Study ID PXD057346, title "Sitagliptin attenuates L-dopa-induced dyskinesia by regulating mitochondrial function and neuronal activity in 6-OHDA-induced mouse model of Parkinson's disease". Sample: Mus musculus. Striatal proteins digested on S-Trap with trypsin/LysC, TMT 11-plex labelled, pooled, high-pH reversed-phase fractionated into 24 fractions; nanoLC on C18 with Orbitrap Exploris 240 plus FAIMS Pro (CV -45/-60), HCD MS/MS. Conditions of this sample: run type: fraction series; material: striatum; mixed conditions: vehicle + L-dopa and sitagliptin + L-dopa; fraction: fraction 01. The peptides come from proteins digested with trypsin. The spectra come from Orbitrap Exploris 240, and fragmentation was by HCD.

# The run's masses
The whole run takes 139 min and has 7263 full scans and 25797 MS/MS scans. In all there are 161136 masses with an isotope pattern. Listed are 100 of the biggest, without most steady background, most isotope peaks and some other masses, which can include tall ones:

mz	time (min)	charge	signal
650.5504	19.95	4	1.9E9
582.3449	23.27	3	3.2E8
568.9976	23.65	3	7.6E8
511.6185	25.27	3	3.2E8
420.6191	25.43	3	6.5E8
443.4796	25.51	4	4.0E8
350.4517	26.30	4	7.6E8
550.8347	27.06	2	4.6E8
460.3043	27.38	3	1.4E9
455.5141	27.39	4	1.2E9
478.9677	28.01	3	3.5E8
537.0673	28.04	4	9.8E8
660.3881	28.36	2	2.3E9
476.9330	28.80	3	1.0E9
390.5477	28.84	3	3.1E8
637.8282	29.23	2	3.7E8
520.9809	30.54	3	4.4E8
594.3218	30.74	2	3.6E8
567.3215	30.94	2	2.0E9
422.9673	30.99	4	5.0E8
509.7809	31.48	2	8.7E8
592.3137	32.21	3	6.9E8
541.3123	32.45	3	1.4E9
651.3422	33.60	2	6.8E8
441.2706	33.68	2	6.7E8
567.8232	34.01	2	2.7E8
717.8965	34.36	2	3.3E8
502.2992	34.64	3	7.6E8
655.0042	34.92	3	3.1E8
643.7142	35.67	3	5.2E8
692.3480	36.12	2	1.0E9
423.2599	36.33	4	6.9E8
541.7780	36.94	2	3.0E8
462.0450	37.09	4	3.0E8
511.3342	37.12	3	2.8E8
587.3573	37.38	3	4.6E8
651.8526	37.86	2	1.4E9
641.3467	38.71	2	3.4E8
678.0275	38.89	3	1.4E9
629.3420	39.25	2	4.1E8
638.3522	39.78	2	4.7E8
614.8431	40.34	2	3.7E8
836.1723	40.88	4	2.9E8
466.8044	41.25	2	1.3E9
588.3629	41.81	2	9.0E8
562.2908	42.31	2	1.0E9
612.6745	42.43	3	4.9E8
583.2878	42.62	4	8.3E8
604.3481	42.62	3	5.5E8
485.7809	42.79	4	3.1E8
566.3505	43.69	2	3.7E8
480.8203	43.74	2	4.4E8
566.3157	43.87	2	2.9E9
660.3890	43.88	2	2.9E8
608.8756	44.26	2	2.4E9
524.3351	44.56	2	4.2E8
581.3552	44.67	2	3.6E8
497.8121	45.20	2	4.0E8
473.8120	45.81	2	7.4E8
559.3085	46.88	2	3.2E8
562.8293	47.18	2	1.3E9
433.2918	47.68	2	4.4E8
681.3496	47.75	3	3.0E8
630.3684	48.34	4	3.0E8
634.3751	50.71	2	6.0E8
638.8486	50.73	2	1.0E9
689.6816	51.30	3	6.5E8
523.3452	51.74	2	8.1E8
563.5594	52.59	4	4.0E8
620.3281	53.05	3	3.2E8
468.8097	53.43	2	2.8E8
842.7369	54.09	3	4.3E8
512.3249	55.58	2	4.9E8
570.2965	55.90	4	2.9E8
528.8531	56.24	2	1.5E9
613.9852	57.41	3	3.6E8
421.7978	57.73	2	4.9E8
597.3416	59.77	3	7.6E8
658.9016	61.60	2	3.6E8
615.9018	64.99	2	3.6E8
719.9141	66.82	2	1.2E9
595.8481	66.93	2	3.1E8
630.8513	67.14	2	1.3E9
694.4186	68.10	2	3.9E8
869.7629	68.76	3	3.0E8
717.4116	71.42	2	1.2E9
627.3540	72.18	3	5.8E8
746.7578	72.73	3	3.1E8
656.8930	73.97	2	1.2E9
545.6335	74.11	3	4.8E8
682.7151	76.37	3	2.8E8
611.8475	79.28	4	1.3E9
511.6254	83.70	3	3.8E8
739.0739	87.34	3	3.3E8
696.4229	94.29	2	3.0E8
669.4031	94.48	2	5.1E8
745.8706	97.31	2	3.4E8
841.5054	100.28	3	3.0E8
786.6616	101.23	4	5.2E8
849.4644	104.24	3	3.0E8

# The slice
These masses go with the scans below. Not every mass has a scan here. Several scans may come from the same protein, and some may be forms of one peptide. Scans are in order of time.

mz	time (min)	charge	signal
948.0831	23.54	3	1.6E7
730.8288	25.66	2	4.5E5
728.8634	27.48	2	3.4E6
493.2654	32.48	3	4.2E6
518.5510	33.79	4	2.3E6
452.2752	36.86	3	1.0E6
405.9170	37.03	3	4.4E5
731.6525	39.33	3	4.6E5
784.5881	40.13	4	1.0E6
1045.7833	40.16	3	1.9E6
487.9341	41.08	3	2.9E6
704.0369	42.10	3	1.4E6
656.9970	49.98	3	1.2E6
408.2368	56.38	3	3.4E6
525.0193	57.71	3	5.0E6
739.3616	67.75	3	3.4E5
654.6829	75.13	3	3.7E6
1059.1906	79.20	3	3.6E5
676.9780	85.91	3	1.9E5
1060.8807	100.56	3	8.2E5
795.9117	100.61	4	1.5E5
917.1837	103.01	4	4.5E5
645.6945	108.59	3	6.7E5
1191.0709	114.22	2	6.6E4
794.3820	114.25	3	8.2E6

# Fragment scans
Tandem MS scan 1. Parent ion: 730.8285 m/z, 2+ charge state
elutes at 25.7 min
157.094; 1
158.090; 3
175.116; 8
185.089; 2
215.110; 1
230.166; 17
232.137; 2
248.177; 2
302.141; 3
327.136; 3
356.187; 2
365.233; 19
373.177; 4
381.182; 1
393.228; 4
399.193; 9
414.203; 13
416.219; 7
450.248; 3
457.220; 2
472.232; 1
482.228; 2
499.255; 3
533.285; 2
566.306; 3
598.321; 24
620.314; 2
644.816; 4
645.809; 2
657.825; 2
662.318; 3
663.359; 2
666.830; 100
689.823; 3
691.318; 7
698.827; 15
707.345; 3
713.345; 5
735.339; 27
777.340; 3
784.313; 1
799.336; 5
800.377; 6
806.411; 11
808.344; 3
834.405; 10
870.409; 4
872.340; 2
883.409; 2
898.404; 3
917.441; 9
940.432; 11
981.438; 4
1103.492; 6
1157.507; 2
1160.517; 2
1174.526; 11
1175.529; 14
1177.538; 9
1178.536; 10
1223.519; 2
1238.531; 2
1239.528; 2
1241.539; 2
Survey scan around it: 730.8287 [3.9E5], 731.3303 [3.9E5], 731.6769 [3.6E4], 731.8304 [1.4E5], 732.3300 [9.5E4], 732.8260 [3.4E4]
What it could be: {"(+229.16)-YGM(+15.99)SDVM(+15.99)PSGR": "high, 99%"}
Assignments: 175.12 is y1, 232.14 is y2, 416.22 is y4, 662.32 is y6, 777.34 is y7, 393.23 is b1, 450.25 is b2, 799.34 is b5, 898.40 is b6, 158.09 is y1-NH3, 215.11 is y2-NH3, 302.14 is y3-NH3, 399.19 is y4-NH3, 499.26 is y5-CH4SO, 598.32 is y6-CH4SO, 713.35 is y7-CH4SO, 800.38 is y8-CH4SO, 533.29 is b3-CH4SO, 620.31 is b4-CH4SO, 735.34 is b5-CH4SO, 834.41 is b6-CH4SO, 981.44 is b7-CH4SO, 365.23 is a1, 870.41 is a6, 698.83 is prec-CH4SO++, 230.17 is tag ion

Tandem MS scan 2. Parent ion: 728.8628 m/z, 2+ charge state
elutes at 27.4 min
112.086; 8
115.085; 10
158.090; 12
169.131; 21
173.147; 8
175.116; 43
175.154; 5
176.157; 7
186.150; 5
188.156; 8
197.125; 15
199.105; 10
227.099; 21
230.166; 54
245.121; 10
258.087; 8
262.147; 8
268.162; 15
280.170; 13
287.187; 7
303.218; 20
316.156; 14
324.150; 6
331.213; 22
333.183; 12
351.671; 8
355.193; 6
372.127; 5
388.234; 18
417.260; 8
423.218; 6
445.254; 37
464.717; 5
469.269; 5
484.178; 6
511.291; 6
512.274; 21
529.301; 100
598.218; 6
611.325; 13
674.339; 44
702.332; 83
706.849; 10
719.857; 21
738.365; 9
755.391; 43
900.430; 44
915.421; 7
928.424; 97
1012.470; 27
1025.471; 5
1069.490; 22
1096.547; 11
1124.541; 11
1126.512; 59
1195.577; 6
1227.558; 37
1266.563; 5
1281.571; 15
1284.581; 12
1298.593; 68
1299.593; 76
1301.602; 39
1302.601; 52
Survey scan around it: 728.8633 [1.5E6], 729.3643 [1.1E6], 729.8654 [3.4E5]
What it could be: {"(+229.16)-TGGPC(+57.02)PEPVASR": "high, 99%"}
Assignments: 175.12 is y1, 262.15 is y2, 333.18 is y3, 529.30 is y5, 755.39 is y7, 915.42 is y8, 1012.47 is y9, 1069.49 is y10, 1126.51 is y11, 331.21 is b1, 388.23 is b2, 445.25 is b3, 702.33 is b5, 928.42 is b7, 1025.47 is b8, 1124.54 is b9, 1195.58 is b10, 158.09 is y1-NH3, 245.12 is y2-NH3, 316.16 is y3-NH3, 511.29 is y5-H2O, 512.27 is y5-NH3, 738.37 is y7-NH3, 303.22 is a1, 417.26 is a3, 674.34 is a5, 900.43 is a7, 1096.55 is a9, 719.86 is prec-H2O++, 169.13 is PV-CO internal, 197.13 is PV internal, 199.11 is PE-CO internal, 227.10 is PE internal, 258.09 is PC(+57.02) internal, 268.16 is PVA internal, 324.15 is PEP internal, 355.19 is PVAS internal, 372.13 is GGPC(+57.02) internal, 423.22 is PEPV internal, 484.18 is PC(+57.02)PE internal, 112.09 is R-NH3 immonium, 230.17 is tag ion

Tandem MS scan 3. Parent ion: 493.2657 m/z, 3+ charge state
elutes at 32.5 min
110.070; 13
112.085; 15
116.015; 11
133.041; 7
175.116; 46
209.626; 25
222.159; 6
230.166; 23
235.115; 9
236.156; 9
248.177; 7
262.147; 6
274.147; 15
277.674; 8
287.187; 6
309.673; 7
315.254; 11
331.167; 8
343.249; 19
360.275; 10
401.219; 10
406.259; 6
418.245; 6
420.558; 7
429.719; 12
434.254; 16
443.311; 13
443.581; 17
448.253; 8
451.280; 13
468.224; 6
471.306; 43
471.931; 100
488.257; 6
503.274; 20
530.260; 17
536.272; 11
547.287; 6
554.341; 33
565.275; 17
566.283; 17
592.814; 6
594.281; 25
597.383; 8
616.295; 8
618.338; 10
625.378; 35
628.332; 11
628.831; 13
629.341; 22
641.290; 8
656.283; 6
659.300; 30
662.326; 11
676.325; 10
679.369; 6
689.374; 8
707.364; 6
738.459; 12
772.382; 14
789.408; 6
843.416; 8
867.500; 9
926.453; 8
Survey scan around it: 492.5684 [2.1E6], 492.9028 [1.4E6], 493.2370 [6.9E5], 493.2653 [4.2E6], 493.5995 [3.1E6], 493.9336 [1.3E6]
What it could be: {"(+229.16)-LQM(+15.99)ALEESRR": "high, 99%"}
Assignments: 175.12 is y1, 418.25 is y3, 209.63 is y3++, 547.29 is y4, 274.15 is y4++, 676.33 is y5, 789.41 is y6, 343.25 is b1, 471.31 is b2, 618.34 is b3, 689.37 is b4, 401.22 is y3-NH3, 530.26 is y4-NH3, 659.30 is y5-NH3, 772.38 is y6-NH3, 843.42 is y7-NH3, 554.34 is b3-CH4SO, 625.38 is b4-CH4SO, 738.46 is b5-CH4SO, 867.50 is b6-CH4SO, 315.25 is a1, 443.31 is a2, 471.93 is prec-CH4SO+++, 112.09 is R-NH3 immonium, 230.17 is tag ion

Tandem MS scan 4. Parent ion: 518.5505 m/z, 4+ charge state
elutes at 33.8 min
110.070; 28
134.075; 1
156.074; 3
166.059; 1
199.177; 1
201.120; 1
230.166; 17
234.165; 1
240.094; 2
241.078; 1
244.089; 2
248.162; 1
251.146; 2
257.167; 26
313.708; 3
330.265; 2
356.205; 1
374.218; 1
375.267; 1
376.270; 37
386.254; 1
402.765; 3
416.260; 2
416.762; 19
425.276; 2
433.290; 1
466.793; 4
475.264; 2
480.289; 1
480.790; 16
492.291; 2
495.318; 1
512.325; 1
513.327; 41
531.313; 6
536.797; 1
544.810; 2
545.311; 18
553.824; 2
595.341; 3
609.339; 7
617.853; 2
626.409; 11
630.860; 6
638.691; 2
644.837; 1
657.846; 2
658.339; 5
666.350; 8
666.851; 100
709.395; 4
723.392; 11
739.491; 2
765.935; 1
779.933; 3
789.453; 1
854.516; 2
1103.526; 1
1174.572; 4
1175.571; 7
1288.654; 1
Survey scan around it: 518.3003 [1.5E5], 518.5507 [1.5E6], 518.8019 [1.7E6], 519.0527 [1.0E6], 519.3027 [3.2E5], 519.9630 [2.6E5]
What it could be: {"(+229.16)-GSTK(+229.16)QEQDLLHK(+229.16)": "high, 99%"}
Assignments: 376.27 is y1, 513.33 is y2, 257.17 is y2++, 626.41 is y3, 313.71 is y3++, 739.49 is y4, 854.52 is y5, 374.22 is b2, 475.26 is b3, 416.76 is b4++, 480.79 is b5++, 545.31 is b6++, 609.34 is b7++, 666.85 is b8++, 723.39 is b9++, 779.93 is b10++, 495.32 is y2-H2O, 356.21 is b2-H2O, 536.80 is b6-NH3++, 657.85 is b8-H2O++, 658.34 is b8-NH3++, 244.09 is QD internal, 251.15 is LH internal, 110.07 is H immonium, 230.17 is tag ion

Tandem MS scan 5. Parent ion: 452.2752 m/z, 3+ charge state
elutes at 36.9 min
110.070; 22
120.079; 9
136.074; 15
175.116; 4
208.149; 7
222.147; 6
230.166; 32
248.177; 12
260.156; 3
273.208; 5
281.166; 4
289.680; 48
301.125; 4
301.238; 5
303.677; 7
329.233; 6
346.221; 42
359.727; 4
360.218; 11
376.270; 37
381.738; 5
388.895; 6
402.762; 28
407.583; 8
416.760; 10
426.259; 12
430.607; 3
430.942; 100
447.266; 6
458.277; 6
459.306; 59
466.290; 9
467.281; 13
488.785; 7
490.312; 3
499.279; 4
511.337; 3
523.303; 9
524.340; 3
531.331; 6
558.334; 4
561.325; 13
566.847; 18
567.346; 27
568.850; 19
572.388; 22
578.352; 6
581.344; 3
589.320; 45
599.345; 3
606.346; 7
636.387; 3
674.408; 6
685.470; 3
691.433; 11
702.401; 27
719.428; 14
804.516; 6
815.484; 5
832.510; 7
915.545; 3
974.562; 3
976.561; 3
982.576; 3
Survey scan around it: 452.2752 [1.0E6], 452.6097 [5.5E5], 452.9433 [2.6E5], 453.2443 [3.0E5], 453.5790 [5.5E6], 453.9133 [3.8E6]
What it could be: {"(+229.16)-RGYLLM(+15.99)K(+229.16)": "high, 99%"}
Assignments: 376.27 is y1, 523.30 is y2, 636.39 is y3, 222.15 is b2++, 606.35 is b3, 303.68 is b3++, 719.43 is b4, 360.22 is b4++, 832.51 is b5, 416.76 is b5++, 459.31 is y2-CH4SO, 572.39 is y3-CH4SO, 685.47 is y4-CH4SO, 426.26 is b2-NH3, 589.32 is b3-NH3, 702.40 is b4-NH3, 815.48 is b5-NH3, 915.55 is b6-CH4SO, 578.35 is a3, 691.43 is a4, 804.52 is a5, 430.94 is prec-CH4SO+++, 136.07 is Y immonium, 230.17 is tag ion

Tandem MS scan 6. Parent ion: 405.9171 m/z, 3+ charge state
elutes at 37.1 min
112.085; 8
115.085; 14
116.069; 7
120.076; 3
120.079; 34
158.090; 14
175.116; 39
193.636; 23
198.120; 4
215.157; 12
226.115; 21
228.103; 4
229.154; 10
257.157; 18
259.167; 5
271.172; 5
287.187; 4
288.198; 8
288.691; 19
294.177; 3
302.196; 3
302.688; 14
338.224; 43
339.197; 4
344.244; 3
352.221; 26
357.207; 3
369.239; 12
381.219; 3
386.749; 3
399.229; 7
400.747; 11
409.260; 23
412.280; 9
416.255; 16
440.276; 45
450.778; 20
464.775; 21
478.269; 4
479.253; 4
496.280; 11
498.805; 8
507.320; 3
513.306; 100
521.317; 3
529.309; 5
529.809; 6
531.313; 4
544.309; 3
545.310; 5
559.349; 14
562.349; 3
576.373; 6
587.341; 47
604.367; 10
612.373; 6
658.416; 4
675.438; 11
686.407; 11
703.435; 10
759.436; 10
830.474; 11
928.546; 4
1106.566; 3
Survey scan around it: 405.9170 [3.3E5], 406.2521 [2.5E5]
What it could be: {"(+229.16)-RAFVPQLR": "high, 99%"}
Assignments: 175.12 is y1, 288.20 is y2, 416.26 is y3, 513.31 is y4, 257.16 is y4++, 612.37 is y5, 759.44 is y6, 830.47 is y7, 193.64 is b1++, 229.15 is b2++, 604.37 is b3, 302.69 is b3++, 703.44 is b4, 352.22 is b4++, 400.75 is b5++, 928.55 is b6, 464.78 is b6++, 521.32 is b7++, 158.09 is y1-NH3, 271.17 is y2-NH3, 399.23 is y3-NH3, 496.28 is y4-NH3, 440.28 is b2-NH3, 587.34 is b3-NH3, 294.18 is b3-NH3++, 686.41 is b4-NH3, 576.37 is a3, 675.44 is a4, 198.12 is PQ-CO internal, 226.12 is PQ internal, 339.20 is PQL internal, 112.09 is R-NH3 immonium, 120.08 is F immonium

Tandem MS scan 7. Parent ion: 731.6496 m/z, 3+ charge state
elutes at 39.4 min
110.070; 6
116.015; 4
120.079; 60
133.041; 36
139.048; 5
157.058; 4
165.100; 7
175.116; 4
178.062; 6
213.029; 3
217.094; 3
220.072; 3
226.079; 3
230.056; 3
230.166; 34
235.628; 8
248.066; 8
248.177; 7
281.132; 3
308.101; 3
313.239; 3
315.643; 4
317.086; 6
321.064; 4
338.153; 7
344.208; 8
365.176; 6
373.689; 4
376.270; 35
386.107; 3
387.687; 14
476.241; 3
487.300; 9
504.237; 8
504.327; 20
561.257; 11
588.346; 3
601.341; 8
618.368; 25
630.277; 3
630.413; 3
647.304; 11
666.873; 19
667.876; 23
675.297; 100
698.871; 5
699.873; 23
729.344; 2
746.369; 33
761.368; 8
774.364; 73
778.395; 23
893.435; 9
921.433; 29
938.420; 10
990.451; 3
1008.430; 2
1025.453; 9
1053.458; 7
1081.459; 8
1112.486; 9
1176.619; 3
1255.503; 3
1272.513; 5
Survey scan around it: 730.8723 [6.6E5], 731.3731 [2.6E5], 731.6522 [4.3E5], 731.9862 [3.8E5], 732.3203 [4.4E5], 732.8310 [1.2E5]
What it could be: {"(+229.16)-NC(+57.02)GNVFC(+57.02)SSC(+57.02)C(+57.02)NQK(+229.16)": "high, 99%"}
Assignments: 376.27 is y1, 504.33 is y2, 618.37 is y3, 778.40 is y4, 938.42 is y5, 1025.45 is y6, 1112.49 is y7, 1272.51 is y8, 344.21 is b1, 504.24 is b2, 561.26 is b3, 675.30 is b4, 774.36 is b5, 921.43 is b6, 1081.46 is b7, 487.30 is y2-NH3, 601.34 is y3-NH3, 761.37 is y4-NH3, 1008.43 is y6-NH3, 476.24 is a2, 647.30 is a4, 746.37 is a5, 893.44 is a6, 1053.46 is a7, 220.07 is C(+57.02)S-CO internal, 230.06 is C(+57.02)S-H2O internal, 248.07 is C(+57.02)S internal, 308.10 is FC(+57.02) internal, 321.06 is C(+57.02)C(+57.02) internal, 120.08 is F immonium, 133.04 is C(cam) immonium, 230.17 is tag ion

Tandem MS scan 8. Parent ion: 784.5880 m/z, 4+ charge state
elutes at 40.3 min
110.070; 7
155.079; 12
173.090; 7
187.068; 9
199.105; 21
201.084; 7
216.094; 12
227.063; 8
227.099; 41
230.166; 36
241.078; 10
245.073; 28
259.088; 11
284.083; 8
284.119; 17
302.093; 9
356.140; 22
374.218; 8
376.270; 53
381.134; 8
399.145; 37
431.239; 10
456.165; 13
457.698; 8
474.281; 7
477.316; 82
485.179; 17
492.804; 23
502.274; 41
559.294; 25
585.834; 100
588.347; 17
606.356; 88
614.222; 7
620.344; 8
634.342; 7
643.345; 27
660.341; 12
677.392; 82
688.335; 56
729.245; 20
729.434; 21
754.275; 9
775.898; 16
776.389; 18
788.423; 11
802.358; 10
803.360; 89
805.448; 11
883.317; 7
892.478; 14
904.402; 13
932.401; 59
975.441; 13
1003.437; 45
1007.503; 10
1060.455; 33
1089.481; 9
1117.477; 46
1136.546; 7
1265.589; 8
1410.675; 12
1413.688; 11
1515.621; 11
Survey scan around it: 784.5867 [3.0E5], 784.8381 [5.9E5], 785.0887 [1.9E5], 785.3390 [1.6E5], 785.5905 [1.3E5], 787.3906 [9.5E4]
What it could be: {"(+229.16)-GSGAGEDEAGGPEGDPEEEEDSQAETK(+229.16)": "high, 99%"}
Assignments: 376.27 is y1, 477.32 is y2, 606.36 is y3, 677.39 is y4, 805.45 is y5, 892.48 is y6, 1007.50 is y7, 1136.55 is y8, 1265.59 is y9, 374.22 is b2, 431.24 is b3, 502.27 is b4, 559.29 is b5, 688.34 is b6, 803.36 is b7, 932.40 is b8, 1003.44 is b9, 1060.46 is b10, 1117.48 is b11, 1515.62 is b15, 588.35 is y3-H2O, 788.42 is y5-NH3, 474.28 is a4, 660.34 is a6, 904.40 is a8, 975.44 is a9, 1089.48 is a11, 155.08 is GP internal, 173.09 is EA-CO internal, 187.07 is GE internal, 199.11 is PE-CO internal, 201.08 is EA internal, 216.09 is SQ internal, 227.06 is ED-H2O internal, 227.10 is PE internal, 241.08 is EE-H2O internal, 245.07 is ED internal, 259.09 is EE internal, 284.08 is GED-H2O internal, 284.12 is GPE internal, 302.09 is GED internal, 356.14 is PEE internal, 399.15 is PEGD internal, 485.18 is PEEE internal, 614.22 is PEEEE internal, 729.25 is PEEEED internal, 230.17 is tag ion

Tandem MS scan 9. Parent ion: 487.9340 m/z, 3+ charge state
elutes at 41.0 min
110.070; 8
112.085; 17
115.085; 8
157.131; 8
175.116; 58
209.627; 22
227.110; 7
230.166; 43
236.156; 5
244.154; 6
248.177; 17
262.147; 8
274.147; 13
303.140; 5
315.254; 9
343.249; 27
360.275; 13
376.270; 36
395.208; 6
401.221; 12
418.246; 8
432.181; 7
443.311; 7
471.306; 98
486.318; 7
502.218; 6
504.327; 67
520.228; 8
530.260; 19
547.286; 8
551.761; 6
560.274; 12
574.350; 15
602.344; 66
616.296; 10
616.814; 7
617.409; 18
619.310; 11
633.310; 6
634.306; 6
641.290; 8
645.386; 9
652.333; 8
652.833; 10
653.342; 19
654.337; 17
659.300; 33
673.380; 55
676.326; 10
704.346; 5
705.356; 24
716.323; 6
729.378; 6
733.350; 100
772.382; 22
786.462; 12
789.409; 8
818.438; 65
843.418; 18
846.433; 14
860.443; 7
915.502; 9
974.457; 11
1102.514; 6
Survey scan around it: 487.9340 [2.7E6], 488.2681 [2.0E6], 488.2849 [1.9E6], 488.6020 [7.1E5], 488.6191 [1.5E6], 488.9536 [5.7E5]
Compared with scan 3, the neutral mass is about 16.00 Da lighter. Recurring here: that scan's b2, y1, y3, y3++, y4, y4++, y5 and y6. Moved by the same mass: that scan's b3 to 602.34, b4 to 673.38.
What it could be: {"(+229.16)-LQMALEESRR": "high, 99%"}
Assignments: 175.12 is y1, 418.25 is y3, 209.63 is y3++, 547.29 is y4, 274.15 is y4++, 676.33 is y5, 789.41 is y6, 395.21 is y6++, 860.44 is y7, 560.27 is y9++, 343.25 is b1, 471.31 is b2, 602.34 is b3, 673.38 is b4, 786.46 is b5, 915.50 is b6, 401.22 is y3-NH3, 530.26 is y4-NH3, 659.30 is y5-NH3, 772.38 is y6-NH3, 843.42 is y7-NH3, 974.46 is y8-NH3, 1102.51 is y9-NH3, 551.76 is y9-NH3++, 315.25 is a1, 443.31 is a2, 574.35 is a3, 645.39 is a4, 502.22 is EESR internal, 112.09 is R-NH3 immonium, 230.17 is tag ion

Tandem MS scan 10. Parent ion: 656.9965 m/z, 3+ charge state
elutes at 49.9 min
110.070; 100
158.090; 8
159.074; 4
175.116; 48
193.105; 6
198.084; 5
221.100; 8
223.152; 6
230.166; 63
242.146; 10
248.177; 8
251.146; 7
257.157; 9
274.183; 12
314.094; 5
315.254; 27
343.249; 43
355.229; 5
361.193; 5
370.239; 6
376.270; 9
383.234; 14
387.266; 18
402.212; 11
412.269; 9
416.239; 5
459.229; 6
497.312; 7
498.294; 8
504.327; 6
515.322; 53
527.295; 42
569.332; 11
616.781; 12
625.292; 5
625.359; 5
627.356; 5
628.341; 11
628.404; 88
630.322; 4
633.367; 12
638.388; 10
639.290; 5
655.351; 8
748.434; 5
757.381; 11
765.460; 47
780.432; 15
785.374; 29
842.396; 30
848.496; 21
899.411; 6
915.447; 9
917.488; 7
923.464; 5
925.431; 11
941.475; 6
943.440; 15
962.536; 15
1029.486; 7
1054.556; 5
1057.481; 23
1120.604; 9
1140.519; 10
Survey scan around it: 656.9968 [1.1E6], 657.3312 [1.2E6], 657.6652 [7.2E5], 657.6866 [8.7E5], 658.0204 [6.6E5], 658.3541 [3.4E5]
What it could be: {"(+229.16)-LS(-18.01)DEEGTNM(+15.99)HLQLVR": "medium, 75%", "(+229.16)-LSD(-18.01)EEGTNM(+15.99)HLQLVR": "very low, 15%"}
Localization is not certain.
Assignments (best match): 175.12 is y1, 274.18 is y2, 387.27 is y3, 515.32 is y4, 628.40 is y5, 765.46 is y6, 383.23 is y6++, 343.25 is b1, 412.27 is b2, 527.30 is b3, 785.37 is b5, 842.40 is b6, 943.44 is b7, 1057.48 is b8, 158.09 is y1-NH3, 257.16 is y2-NH3, 370.24 is y3-NH3, 497.31 is y4-H2O, 498.29 is y4-NH3, 748.43 is y6-NH3, 848.50 is y7-CH4SO, 962.54 is y8-CH4SO, 1120.60 is y10-CH4SO, 925.43 is b7-H2O, 1140.52 is b9-CH4SO, 315.25 is a1, 757.38 is a5, 915.45 is a7, 1029.49 is a8, 159.07 is GT internal, 223.15 is HL-CO internal, 242.15 is LQ internal, 251.15 is HL internal, 314.09 is S(-18.01)DE internal, 355.23 is LQL internal, 110.07 is H immonium, 230.17 is tag ion

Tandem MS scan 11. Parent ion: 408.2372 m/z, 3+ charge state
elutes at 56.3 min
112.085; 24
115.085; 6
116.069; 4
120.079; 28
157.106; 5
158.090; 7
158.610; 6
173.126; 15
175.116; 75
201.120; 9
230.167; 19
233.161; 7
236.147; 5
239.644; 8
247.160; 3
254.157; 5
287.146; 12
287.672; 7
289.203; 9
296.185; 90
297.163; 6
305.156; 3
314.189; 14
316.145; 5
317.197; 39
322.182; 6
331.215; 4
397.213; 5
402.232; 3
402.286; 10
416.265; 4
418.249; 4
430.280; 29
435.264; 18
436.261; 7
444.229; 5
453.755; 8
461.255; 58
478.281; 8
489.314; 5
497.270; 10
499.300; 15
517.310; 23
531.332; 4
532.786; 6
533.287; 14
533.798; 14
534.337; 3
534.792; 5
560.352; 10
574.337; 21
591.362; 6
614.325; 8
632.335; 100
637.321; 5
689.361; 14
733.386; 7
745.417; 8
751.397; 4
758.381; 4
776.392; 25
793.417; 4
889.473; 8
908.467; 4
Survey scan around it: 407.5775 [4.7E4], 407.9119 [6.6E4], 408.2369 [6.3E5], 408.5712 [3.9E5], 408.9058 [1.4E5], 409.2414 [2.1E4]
What it could be: {"(+229.16)-SLSDLFRR": "high, 99%"}
Assignments: 175.12 is y1, 331.22 is y2, 478.28 is y3, 239.64 is y3++, 591.36 is y4, 296.19 is y4++, 793.42 is y6, 397.21 is y6++, 453.76 is y7++, 317.20 is b1, 430.28 is b2, 517.31 is b3, 632.34 is b4, 745.42 is b5, 157.11 is y1-H2O, 158.09 is y1-NH3, 314.19 is y2-NH3, 461.26 is y3-NH3, 574.34 is y4-NH3, 287.67 is y4-NH3++, 689.36 is y5-NH3, 776.39 is y6-NH3, 889.47 is y7-NH3, 499.30 is b3-H2O, 614.33 is b4-H2O, 289.20 is a1, 402.29 is a2, 489.31 is a3, 402.23 is prec-H2O+++, 173.13 is LS-CO internal, 201.12 is LS internal, 316.15 is LSD internal, 112.09 is R-NH3 immonium, 120.08 is F immonium, 230.17 is tag ion

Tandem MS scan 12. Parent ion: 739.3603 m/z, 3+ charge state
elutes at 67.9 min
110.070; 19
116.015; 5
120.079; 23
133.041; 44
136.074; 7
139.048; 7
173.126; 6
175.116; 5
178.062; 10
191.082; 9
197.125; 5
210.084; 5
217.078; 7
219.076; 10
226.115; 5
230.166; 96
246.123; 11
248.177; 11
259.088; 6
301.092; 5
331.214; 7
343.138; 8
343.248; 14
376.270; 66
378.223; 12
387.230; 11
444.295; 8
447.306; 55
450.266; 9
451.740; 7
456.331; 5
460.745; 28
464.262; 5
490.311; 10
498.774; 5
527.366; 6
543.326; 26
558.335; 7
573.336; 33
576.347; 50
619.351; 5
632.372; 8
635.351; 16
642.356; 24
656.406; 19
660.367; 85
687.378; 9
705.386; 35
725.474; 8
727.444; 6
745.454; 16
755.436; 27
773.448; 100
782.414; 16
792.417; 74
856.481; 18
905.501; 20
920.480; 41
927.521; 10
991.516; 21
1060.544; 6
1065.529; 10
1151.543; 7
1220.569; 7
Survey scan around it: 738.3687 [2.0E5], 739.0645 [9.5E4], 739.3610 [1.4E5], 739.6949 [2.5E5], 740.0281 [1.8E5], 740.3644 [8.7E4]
What it could be: {"(+229.16)-TLESIM(+15.99)AC(+57.02)C(+57.02)LSEEAK(+229.16)": "high, 99%"}
Assignments: 376.27 is y1, 447.31 is y2, 576.35 is y3, 705.39 is y4, 792.42 is y5, 905.50 is y6, 1065.53 is y7, 331.21 is b1, 444.30 is b2, 573.34 is b3, 660.37 is b4, 773.45 is b5, 920.48 is b6, 991.52 is b7, 1151.54 is b8, 558.34 is y3-H2O, 687.38 is y4-H2O, 642.36 is b4-H2O, 755.44 is b5-H2O, 856.48 is b6-CH4SO, 927.52 is b7-CH4SO, 632.37 is a4, 745.45 is a5, 191.08 is M(+15.99)A-CO internal, 217.08 is ES internal, 219.08 is M(+15.99)A internal, 259.09 is EE internal, 133.04 is C(cam) immonium, 230.17 is tag ion

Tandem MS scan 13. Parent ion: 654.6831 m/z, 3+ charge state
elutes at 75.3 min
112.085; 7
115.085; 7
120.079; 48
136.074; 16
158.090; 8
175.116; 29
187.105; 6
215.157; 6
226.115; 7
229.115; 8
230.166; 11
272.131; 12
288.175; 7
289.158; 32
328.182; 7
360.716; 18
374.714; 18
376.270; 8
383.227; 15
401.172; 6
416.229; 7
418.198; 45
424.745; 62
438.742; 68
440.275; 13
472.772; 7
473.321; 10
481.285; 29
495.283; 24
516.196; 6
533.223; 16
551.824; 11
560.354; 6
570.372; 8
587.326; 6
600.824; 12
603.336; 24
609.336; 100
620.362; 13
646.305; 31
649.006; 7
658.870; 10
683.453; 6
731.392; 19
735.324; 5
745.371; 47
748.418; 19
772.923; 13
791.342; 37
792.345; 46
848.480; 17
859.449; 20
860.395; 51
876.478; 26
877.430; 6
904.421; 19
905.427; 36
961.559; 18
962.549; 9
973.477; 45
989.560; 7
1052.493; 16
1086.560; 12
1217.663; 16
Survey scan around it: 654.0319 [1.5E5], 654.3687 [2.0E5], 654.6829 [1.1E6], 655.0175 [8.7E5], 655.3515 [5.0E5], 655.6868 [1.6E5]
What it could be: {"(+229.16)-RAYQQILDVLDENR": "high, 99%"}
Assignments: 175.12 is y1, 289.16 is y2, 418.20 is y3, 533.22 is y4, 646.31 is y5, 745.37 is y6, 860.40 is y7, 973.48 is y8, 1086.56 is y9, 620.36 is b3, 748.42 is b4, 374.71 is b4++, 876.48 is b5, 438.74 is b5++, 989.56 is b6, 495.28 is b6++, 551.82 is b7++, 1217.66 is b8, 609.34 is b8++, 658.87 is b9++, 772.92 is b11++, 158.09 is y1-NH3, 272.13 is y2-NH3, 401.17 is y3-NH3, 516.20 is y4-NH3, 440.28 is b2-NH3, 603.34 is b3-NH3, 731.39 is b4-NH3, 859.45 is b5-NH3, 600.82 is b8-NH3++, 848.48 is a5, 961.56 is a6, 649.01 is prec-NH3+++, 229.12 is LD internal, 328.18 is LDV internal, 112.09 is R-NH3 immonium, 136.07 is Y immonium, 230.17 is tag ion

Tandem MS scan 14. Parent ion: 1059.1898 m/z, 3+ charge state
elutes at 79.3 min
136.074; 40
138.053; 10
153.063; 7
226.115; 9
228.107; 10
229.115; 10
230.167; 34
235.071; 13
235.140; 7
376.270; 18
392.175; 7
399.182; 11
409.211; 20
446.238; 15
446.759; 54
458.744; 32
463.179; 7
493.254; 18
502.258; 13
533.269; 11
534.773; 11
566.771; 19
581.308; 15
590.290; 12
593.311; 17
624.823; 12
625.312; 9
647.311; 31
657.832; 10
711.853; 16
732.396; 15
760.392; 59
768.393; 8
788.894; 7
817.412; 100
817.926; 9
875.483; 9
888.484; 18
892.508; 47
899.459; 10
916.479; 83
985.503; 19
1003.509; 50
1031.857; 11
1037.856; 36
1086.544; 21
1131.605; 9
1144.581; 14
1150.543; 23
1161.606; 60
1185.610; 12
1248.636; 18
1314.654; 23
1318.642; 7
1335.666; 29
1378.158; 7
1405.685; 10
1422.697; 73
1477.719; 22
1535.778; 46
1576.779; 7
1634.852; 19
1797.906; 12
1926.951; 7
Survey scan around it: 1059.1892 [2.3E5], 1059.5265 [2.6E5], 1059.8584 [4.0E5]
What it could be: {"(+229.16)-SESGGLGVSM(+15.99)VEYVLSSSPGDSC(+57.02)LRK(+229.16)": "high, 99%"}
Assignments: 376.27 is y1, 892.51 is y5, 446.76 is y5++, 1161.61 is y8, 581.31 is y8++, 1248.64 is y9, 624.82 is y9++, 1335.67 is y10, 1422.70 is y11, 711.85 is y11++, 1535.78 is y12, 768.39 is y12++, 1634.85 is y13, 817.93 is y13++, 1797.91 is y14, 899.46 is y14++, 1926.95 is y15, 446.24 is b2, 533.27 is b3, 590.29 is b4, 647.31 is b5, 760.39 is b6, 817.41 is b7, 916.48 is b8, 1003.51 is b9, 1150.54 is b10, 875.48 is y5-NH3, 1144.58 is y8-NH3, 1318.64 is y10-NH3, 985.50 is b9-H2O, 1086.54 is b10-CH4SO, 1185.61 is b11-CH4SO, 1314.65 is b12-CH4SO, 1477.72 is b13-CH4SO, 1576.78 is b14-CH4SO, 732.40 is a6, 888.48 is a8, 1037.86 is prec-CH4SO+++, 229.12 is VE internal, 235.07 is SM(+15.99) internal, 392.18 is VEY internal, 463.18 is SM(+15.99)VE internal, 136.07 is Y immonium, 230.17 is tag ion

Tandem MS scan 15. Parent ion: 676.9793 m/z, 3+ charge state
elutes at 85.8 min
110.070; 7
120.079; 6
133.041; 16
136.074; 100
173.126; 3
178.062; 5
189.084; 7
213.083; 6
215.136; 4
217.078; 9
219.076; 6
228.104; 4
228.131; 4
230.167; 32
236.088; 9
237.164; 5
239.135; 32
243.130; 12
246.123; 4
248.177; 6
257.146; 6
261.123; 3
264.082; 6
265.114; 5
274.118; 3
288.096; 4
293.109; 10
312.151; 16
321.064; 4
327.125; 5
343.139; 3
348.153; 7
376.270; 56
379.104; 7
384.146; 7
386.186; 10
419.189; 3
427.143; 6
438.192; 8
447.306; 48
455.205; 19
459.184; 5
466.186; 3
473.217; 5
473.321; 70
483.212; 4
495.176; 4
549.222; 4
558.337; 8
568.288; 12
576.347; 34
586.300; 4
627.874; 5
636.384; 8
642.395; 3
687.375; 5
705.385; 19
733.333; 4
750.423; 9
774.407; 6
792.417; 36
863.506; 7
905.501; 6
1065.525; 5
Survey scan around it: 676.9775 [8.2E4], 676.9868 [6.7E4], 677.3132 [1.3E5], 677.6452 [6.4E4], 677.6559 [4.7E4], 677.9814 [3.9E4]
Compared with scan 12, the neutral mass is about 187.14 Da lighter. Recurring here: scan 12's y1, y2, y3, y4, y5, y6 and y7. Moved by the same mass: scan 12's b2 to 257.15, b3 to 386.19, b4 to 473.22, b5 to 586.30, b6 to 733.33.
What it could be: {"(+42.01)-TLESIM(+15.99)AC(+57.02)C(+57.02)LSEEAK(+229.16)": "high, 99%"}
Assignments: 376.27 is y1, 447.31 is y2, 576.35 is y3, 705.39 is y4, 792.42 is y5, 905.50 is y6, 1065.53 is y7, 257.15 is b2, 386.19 is b3, 473.22 is b4, 586.30 is b5, 733.33 is b6, 558.34 is y3-H2O, 687.38 is y4-H2O, 774.41 is y5-H2O, 239.14 is b2-H2O, 455.21 is b4-H2O, 568.29 is b5-H2O, 189.08 is ES-CO internal, 215.14 is LE-CO internal, 217.08 is ES internal, 219.08 is M(+15.99)A internal, 243.13 is LE internal, 246.12 is C(+57.02)L-CO internal, 261.12 is IM(+15.99) internal, 274.12 is C(+57.02)L internal, 321.06 is C(+57.02)C(+57.02) internal, 348.15 is SIM(+15.99) internal, 379.10 is M(+15.99)AC(+57.02) internal, 419.19 is SIM(+15.99)A internal, 133.04 is C(cam) immonium, 230.17 is tag ion

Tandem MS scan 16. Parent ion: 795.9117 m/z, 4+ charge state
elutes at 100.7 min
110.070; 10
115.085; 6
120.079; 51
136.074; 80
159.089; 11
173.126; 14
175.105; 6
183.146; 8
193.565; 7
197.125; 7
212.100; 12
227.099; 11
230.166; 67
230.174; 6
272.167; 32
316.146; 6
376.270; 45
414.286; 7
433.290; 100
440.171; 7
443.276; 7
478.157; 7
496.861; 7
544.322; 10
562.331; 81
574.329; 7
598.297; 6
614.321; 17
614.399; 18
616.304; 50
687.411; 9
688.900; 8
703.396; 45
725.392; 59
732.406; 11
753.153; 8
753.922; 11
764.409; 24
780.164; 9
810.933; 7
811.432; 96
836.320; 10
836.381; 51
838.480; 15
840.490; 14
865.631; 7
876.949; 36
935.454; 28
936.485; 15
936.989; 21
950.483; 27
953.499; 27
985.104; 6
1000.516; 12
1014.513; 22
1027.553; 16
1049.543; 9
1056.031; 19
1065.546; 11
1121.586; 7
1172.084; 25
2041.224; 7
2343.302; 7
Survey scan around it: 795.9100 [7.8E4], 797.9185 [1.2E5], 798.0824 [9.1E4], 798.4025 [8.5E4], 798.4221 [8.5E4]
What it could be: {"(+229.16)-AAEDYGVIK(+229.16)TDMFQTVDLYEGK(+229.16)": "high, 99%"}
Assignments: 376.27 is y1, 433.29 is y2, 562.33 is y3, 725.39 is y4, 838.48 is y5, 953.50 is y6, 616.30 is b4, 836.38 is b6, 935.45 is b7, 703.40 is b9++, 753.92 is b10++, 811.43 is b11++, 876.95 is b12++, 950.48 is b13++, 1014.51 is b14++, 1172.08 is b17++, 544.32 is y3-H2O, 598.30 is b4-H2O, 1056.03 is b15-H2O++, 316.15 is TVD internal, 574.33 is K(+229.16)TD internal, 687.41 is IK(+229.16)TD internal, 120.08 is F immonium, 136.07 is Y immonium, 230.17 is tag ion

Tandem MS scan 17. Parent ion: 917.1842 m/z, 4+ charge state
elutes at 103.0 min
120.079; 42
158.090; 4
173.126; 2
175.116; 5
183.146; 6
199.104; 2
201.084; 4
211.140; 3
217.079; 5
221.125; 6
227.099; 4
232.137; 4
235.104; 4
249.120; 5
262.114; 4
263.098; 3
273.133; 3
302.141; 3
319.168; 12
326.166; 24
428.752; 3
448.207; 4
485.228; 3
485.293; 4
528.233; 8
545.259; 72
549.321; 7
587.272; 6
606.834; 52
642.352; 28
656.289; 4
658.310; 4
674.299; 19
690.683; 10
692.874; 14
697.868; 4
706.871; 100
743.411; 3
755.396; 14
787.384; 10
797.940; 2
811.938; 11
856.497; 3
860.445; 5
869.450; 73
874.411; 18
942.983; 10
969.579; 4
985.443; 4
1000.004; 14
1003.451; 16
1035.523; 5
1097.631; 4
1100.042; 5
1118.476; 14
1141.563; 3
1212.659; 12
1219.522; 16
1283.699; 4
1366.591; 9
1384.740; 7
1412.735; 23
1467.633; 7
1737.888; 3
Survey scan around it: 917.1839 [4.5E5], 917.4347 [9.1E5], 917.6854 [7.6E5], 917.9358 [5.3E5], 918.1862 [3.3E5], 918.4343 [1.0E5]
What it could be: {"(+229.16)-DRIELLQDAEPLDFNAETFTDESLEPESGR": "high, 99%"}
Assignments: 175.12 is y1, 232.14 is y2, 319.17 is y3, 448.21 is y4, 545.26 is y5, 273.13 is y5++, 674.30 is y6, 787.38 is y7, 874.41 is y8, 1003.45 is y9, 1118.48 is y10, 1219.52 is y11, 1366.59 is y12, 1467.63 is y13, 743.41 is b4, 856.50 is b5, 428.75 is b5++, 969.58 is b6, 485.29 is b6++, 1097.63 is b7, 549.32 is b7++, 1212.66 is b8, 606.83 is b8++, 1283.70 is b9, 642.35 is b9++, 1412.74 is b10, 706.87 is b10++, 755.40 is b11++, 811.94 is b12++, 1737.89 is b13, 869.45 is b13++, 942.98 is b14++, 1000.00 is b15++, 1035.52 is b16++, 1100.04 is b17++, 158.09 is y1-NH3, 302.14 is y3-NH3, 528.23 is y5-NH3, 656.29 is y6-H2O, 985.44 is y9-H2O, 697.87 is b10-H2O++, 860.45 is b13-H2O++, 1141.56 is b18-H2O++, 1384.74 is a10, 183.15 is PL-CO internal, 199.10 is EP-CO internal, 201.08 is AE internal, 211.14 is PL internal, 217.08 is TD internal, 221.13 is TF-CO internal, 227.10 is EP internal, 235.10 is DF-CO internal, 249.12 is TF internal, 262.11 is FN internal, 263.10 is DF internal, 326.17 is PLD internal, 587.27 is PLDFN internal, 658.31 is PLDFNA internal, 120.08 is F immonium

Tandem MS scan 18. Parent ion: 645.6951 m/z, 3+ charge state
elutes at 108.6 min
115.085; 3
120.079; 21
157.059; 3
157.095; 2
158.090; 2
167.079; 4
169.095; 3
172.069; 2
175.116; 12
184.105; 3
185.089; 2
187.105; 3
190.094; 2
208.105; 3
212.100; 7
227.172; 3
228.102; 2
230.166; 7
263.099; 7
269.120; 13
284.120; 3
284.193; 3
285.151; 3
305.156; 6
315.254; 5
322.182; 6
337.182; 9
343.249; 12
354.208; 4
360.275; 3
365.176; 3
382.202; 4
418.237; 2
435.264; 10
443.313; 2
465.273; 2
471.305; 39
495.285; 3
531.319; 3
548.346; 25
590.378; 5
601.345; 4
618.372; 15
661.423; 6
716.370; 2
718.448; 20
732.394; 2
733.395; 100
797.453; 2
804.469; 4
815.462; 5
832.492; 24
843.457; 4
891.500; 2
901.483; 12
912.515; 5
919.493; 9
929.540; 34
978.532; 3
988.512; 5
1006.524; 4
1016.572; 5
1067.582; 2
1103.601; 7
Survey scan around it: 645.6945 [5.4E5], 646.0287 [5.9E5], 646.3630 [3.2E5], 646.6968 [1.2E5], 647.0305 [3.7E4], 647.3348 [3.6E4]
What it could be: {"(+229.16)-LQFDVSSPNGILLFR": "high, 99%"}
Assignments: 175.12 is y1, 322.18 is y2, 435.26 is y3, 548.35 is y4, 661.42 is y5, 718.45 is y6, 832.49 is y7, 929.54 is y8, 465.27 is y8++, 1016.57 is y9, 1103.60 is y10, 343.25 is b1, 471.31 is b2, 618.37 is b3, 733.40 is b4, 919.49 is b6, 1006.52 is b7, 158.09 is y1-NH3, 305.16 is y2-NH3, 418.24 is y3-NH3, 531.32 is y4-NH3, 815.46 is y7-NH3, 912.52 is y8-NH3, 601.35 is b3-NH3, 716.37 is b4-NH3, 901.48 is b6-H2O, 988.51 is b7-H2O, 315.25 is a1, 443.31 is a2, 590.38 is a3, 891.50 is a6, 978.53 is a7, 157.10 is SP-CO internal, 167.08 is SP-H2O internal, 169.10 is VS-H2O internal, 172.07 is NG internal, 184.11 is PN-CO internal, 185.09 is SP internal, 187.11 is VS internal, 212.10 is PN internal, 227.17 is IL internal, 263.10 is FD internal, 269.12 is PNG internal, 284.19 is GIL internal, 285.15 is NGI internal, 382.20 is PNGI internal, 495.29 is PNGIL internal, 120.08 is F immonium, 230.17 is tag ion

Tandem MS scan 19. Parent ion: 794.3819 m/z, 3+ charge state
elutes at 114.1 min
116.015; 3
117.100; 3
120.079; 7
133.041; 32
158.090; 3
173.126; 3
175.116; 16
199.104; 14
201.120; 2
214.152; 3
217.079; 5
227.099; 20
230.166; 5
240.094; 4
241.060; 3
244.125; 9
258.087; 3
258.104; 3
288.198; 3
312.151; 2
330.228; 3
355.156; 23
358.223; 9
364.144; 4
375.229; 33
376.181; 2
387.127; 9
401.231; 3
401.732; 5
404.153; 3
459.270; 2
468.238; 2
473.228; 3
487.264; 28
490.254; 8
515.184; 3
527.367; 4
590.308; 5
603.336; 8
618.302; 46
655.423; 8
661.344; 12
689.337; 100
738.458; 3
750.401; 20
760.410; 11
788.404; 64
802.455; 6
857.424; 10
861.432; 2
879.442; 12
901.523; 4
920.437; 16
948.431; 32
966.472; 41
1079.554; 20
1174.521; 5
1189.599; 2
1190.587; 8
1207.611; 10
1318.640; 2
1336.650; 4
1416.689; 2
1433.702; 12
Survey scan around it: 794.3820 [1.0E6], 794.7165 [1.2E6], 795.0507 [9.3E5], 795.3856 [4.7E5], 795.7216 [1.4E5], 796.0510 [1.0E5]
What it could be: {"(+229.16)-QEMAVC(+57.02)PEQLSEFLDSLR": "high, 99%"}
Assignments: 175.12 is y1, 288.20 is y2, 375.23 is y3, 490.25 is y4, 603.34 is y5, 750.40 is y6, 879.44 is y7, 966.47 is y8, 1079.55 is y9, 1207.61 is y10, 1336.65 is y11, 1433.70 is y12, 358.22 is b1, 487.26 is b2, 618.30 is b3, 689.34 is b4, 788.40 is b5, 948.43 is b6, 1174.52 is b8, 158.09 is y1-NH3, 473.23 is y4-NH3, 861.43 is y7-H2O, 1189.60 is y10-H2O, 1190.59 is y10-NH3, 1318.64 is y11-H2O, 1416.69 is y12-NH3, 330.23 is a1, 459.27 is a2, 590.31 is a3, 661.34 is a4, 760.41 is a5, 920.44 is a6, 173.13 is LS-CO internal, 199.10 is PE-CO internal, 201.12 is LS internal, 217.08 is SE internal, 227.10 is PE internal, 240.09 is EQ-H2O internal, 258.09 is C(+57.02)P internal, 258.10 is EQ internal, 355.16 is PEQ internal, 364.14 is SEF internal, 376.18 is FLD internal, 387.13 is C(+57.02)PE internal, 468.24 is PEQL internal, 515.18 is C(+57.02)PEQ internal, 120.08 is F immonium, 133.04 is C(cam) immonium, 230.17 is tag ion

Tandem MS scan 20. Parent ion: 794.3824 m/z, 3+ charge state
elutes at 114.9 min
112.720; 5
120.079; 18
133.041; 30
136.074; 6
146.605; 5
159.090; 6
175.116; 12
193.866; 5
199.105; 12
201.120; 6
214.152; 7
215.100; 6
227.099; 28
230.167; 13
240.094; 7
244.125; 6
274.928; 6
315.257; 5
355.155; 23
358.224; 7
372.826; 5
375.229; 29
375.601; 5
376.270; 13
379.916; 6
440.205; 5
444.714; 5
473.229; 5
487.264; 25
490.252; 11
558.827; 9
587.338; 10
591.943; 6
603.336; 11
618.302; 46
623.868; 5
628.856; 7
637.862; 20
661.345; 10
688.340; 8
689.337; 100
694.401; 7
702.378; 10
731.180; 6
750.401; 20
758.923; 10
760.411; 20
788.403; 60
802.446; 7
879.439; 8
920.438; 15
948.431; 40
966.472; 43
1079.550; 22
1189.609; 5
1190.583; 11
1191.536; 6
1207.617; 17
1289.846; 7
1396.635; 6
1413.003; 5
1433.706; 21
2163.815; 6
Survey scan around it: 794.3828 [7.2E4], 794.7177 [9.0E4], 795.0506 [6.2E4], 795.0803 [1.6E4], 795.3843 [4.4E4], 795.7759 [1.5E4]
Same precursor as scan 19. Recurring here: that scan's y4, y5, y6, y7, y8, y9, y10 and y12.
What it could be: {"(+229.16)-QEMAVC(+57.02)PEQLSEFLDSLR": "high, 99%"}
Assignments: 175.12 is y1, 375.23 is y3, 490.25 is y4, 603.34 is y5, 750.40 is y6, 879.44 is y7, 966.47 is y8, 1079.55 is y9, 1207.62 is y10, 1433.71 is y12, 358.22 is b1, 487.26 is b2, 618.30 is b3, 689.34 is b4, 788.40 is b5, 948.43 is b6, 473.23 is y4-NH3, 1189.61 is y10-H2O, 1190.58 is y10-NH3, 661.35 is a4, 760.41 is a5, 920.44 is a6, 199.11 is PE-CO internal, 201.12 is LS internal, 227.10 is PE internal, 355.16 is PEQ internal, 120.08 is F immonium, 133.04 is C(cam) immonium, 230.17 is tag ion

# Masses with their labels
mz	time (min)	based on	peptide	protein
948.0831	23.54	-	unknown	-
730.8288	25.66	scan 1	(+229.16)-YGM(+15.99)SDVM(+15.99)PSGR	Pum1
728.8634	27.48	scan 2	(+229.16)-TGGPC(+57.02)PEPVASR	Tacc1
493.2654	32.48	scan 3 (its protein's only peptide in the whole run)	(+229.16)-LQM(+15.99)ALEESRR	Epn2 (rests on one peptide)
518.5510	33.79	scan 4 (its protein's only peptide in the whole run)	(+229.16)-GSTK(+229.16)QEQDLLHK(+229.16)	Mybbp1a (rests on one peptide)
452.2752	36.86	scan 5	(+229.16)-RGYLLM(+15.99)K(+229.16)	Lmbrd2
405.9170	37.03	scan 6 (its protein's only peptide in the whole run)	(+229.16)-RAFVPQLR	Smarca4 (rests on one peptide)
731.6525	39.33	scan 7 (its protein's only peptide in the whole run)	(+229.16)-NC(+57.02)GNVFC(+57.02)SSC(+57.02)C(+57.02)NQK(+229.16)	Mtmr3 (rests on one peptide)
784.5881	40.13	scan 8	(+229.16)-GSGAGEDEAGGPEGDPEEEEDSQAETK(+229.16)	Tacc1
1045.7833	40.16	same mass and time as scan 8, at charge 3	(+229.16)-GSGAGEDEAGGPEGDPEEEEDSQAETK(+229.16)	Tacc1
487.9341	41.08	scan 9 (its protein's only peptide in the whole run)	(+229.16)-LQMALEESRR	Epn2 (rests on one peptide)
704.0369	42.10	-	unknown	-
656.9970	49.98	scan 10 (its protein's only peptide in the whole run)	(+229.16)-LS(-18.01)DEEGTNM(+15.99)HLQLVR (site uncertain)	Necab2 (rests on one peptide)
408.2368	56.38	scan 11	(+229.16)-SLSDLFRR	Tacc1
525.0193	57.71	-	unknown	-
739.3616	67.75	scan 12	(+229.16)-TLESIM(+15.99)AC(+57.02)C(+57.02)LSEEAK(+229.16)	Gnaq
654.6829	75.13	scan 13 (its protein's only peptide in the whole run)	(+229.16)-RAYQQILDVLDENR	Mff (rests on one peptide)
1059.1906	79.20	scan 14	(+229.16)-SESGGLGVSM(+15.99)VEYVLSSSPGDSC(+57.02)LRK(+229.16)	Pum1
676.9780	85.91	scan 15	(+42.01)-TLESIM(+15.99)AC(+57.02)C(+57.02)LSEEAK(+229.16)	Gnaq
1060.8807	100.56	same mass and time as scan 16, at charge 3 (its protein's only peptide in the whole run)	(+229.16)-AAEDYGVIK(+229.16)TDMFQTVDLYEGK(+229.16)	Tagln (rests on one peptide)
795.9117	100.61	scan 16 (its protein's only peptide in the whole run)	(+229.16)-AAEDYGVIK(+229.16)TDMFQTVDLYEGK(+229.16)	Tagln (rests on one peptide)
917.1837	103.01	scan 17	(+229.16)-DRIELLQDAEPLDFNAETFTDESLEPESGR	Lmbrd2
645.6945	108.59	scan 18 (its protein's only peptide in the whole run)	(+229.16)-LQFDVSSPNGILLFR	Xpo7 (rests on one peptide)
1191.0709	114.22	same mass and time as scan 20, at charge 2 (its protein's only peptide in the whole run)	(+229.16)-QEMAVC(+57.02)PEQLSEFLDSLR	Necab2 (rests on one peptide)
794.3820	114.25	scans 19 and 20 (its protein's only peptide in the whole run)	(+229.16)-QEMAVC(+57.02)PEQLSEFLDSLR	Necab2 (rests on one peptide)

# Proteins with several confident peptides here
- Scans 1 and 14: 2 peptides of Pumilio homolog 1 (Pum1, Q80U78). These scans cover residues 212-237 and 820-830 of its 1189 residues.
- Scans 2, 8 and 11: 3 peptides of Transforming acidic coiled-coil-containing protein 1 (Tacc1, Q6Y685). These scans cover residues 24-50, 216-227 and 656-663 of its 774 residues.
- Scans 5 and 17: 2 peptides of G-protein coupled receptor-associated protein LMBRD2 (Lmbrd2, Q8C561). These scans cover residues 219-225 and 646-675 of its 694 residues.
- Scans 10, 19 and 20: 2 peptides of N-terminal EF-hand calcium-binding protein 2 (Necab2, Q91ZP9). These scans cover residues 278-310 of its 389 residues.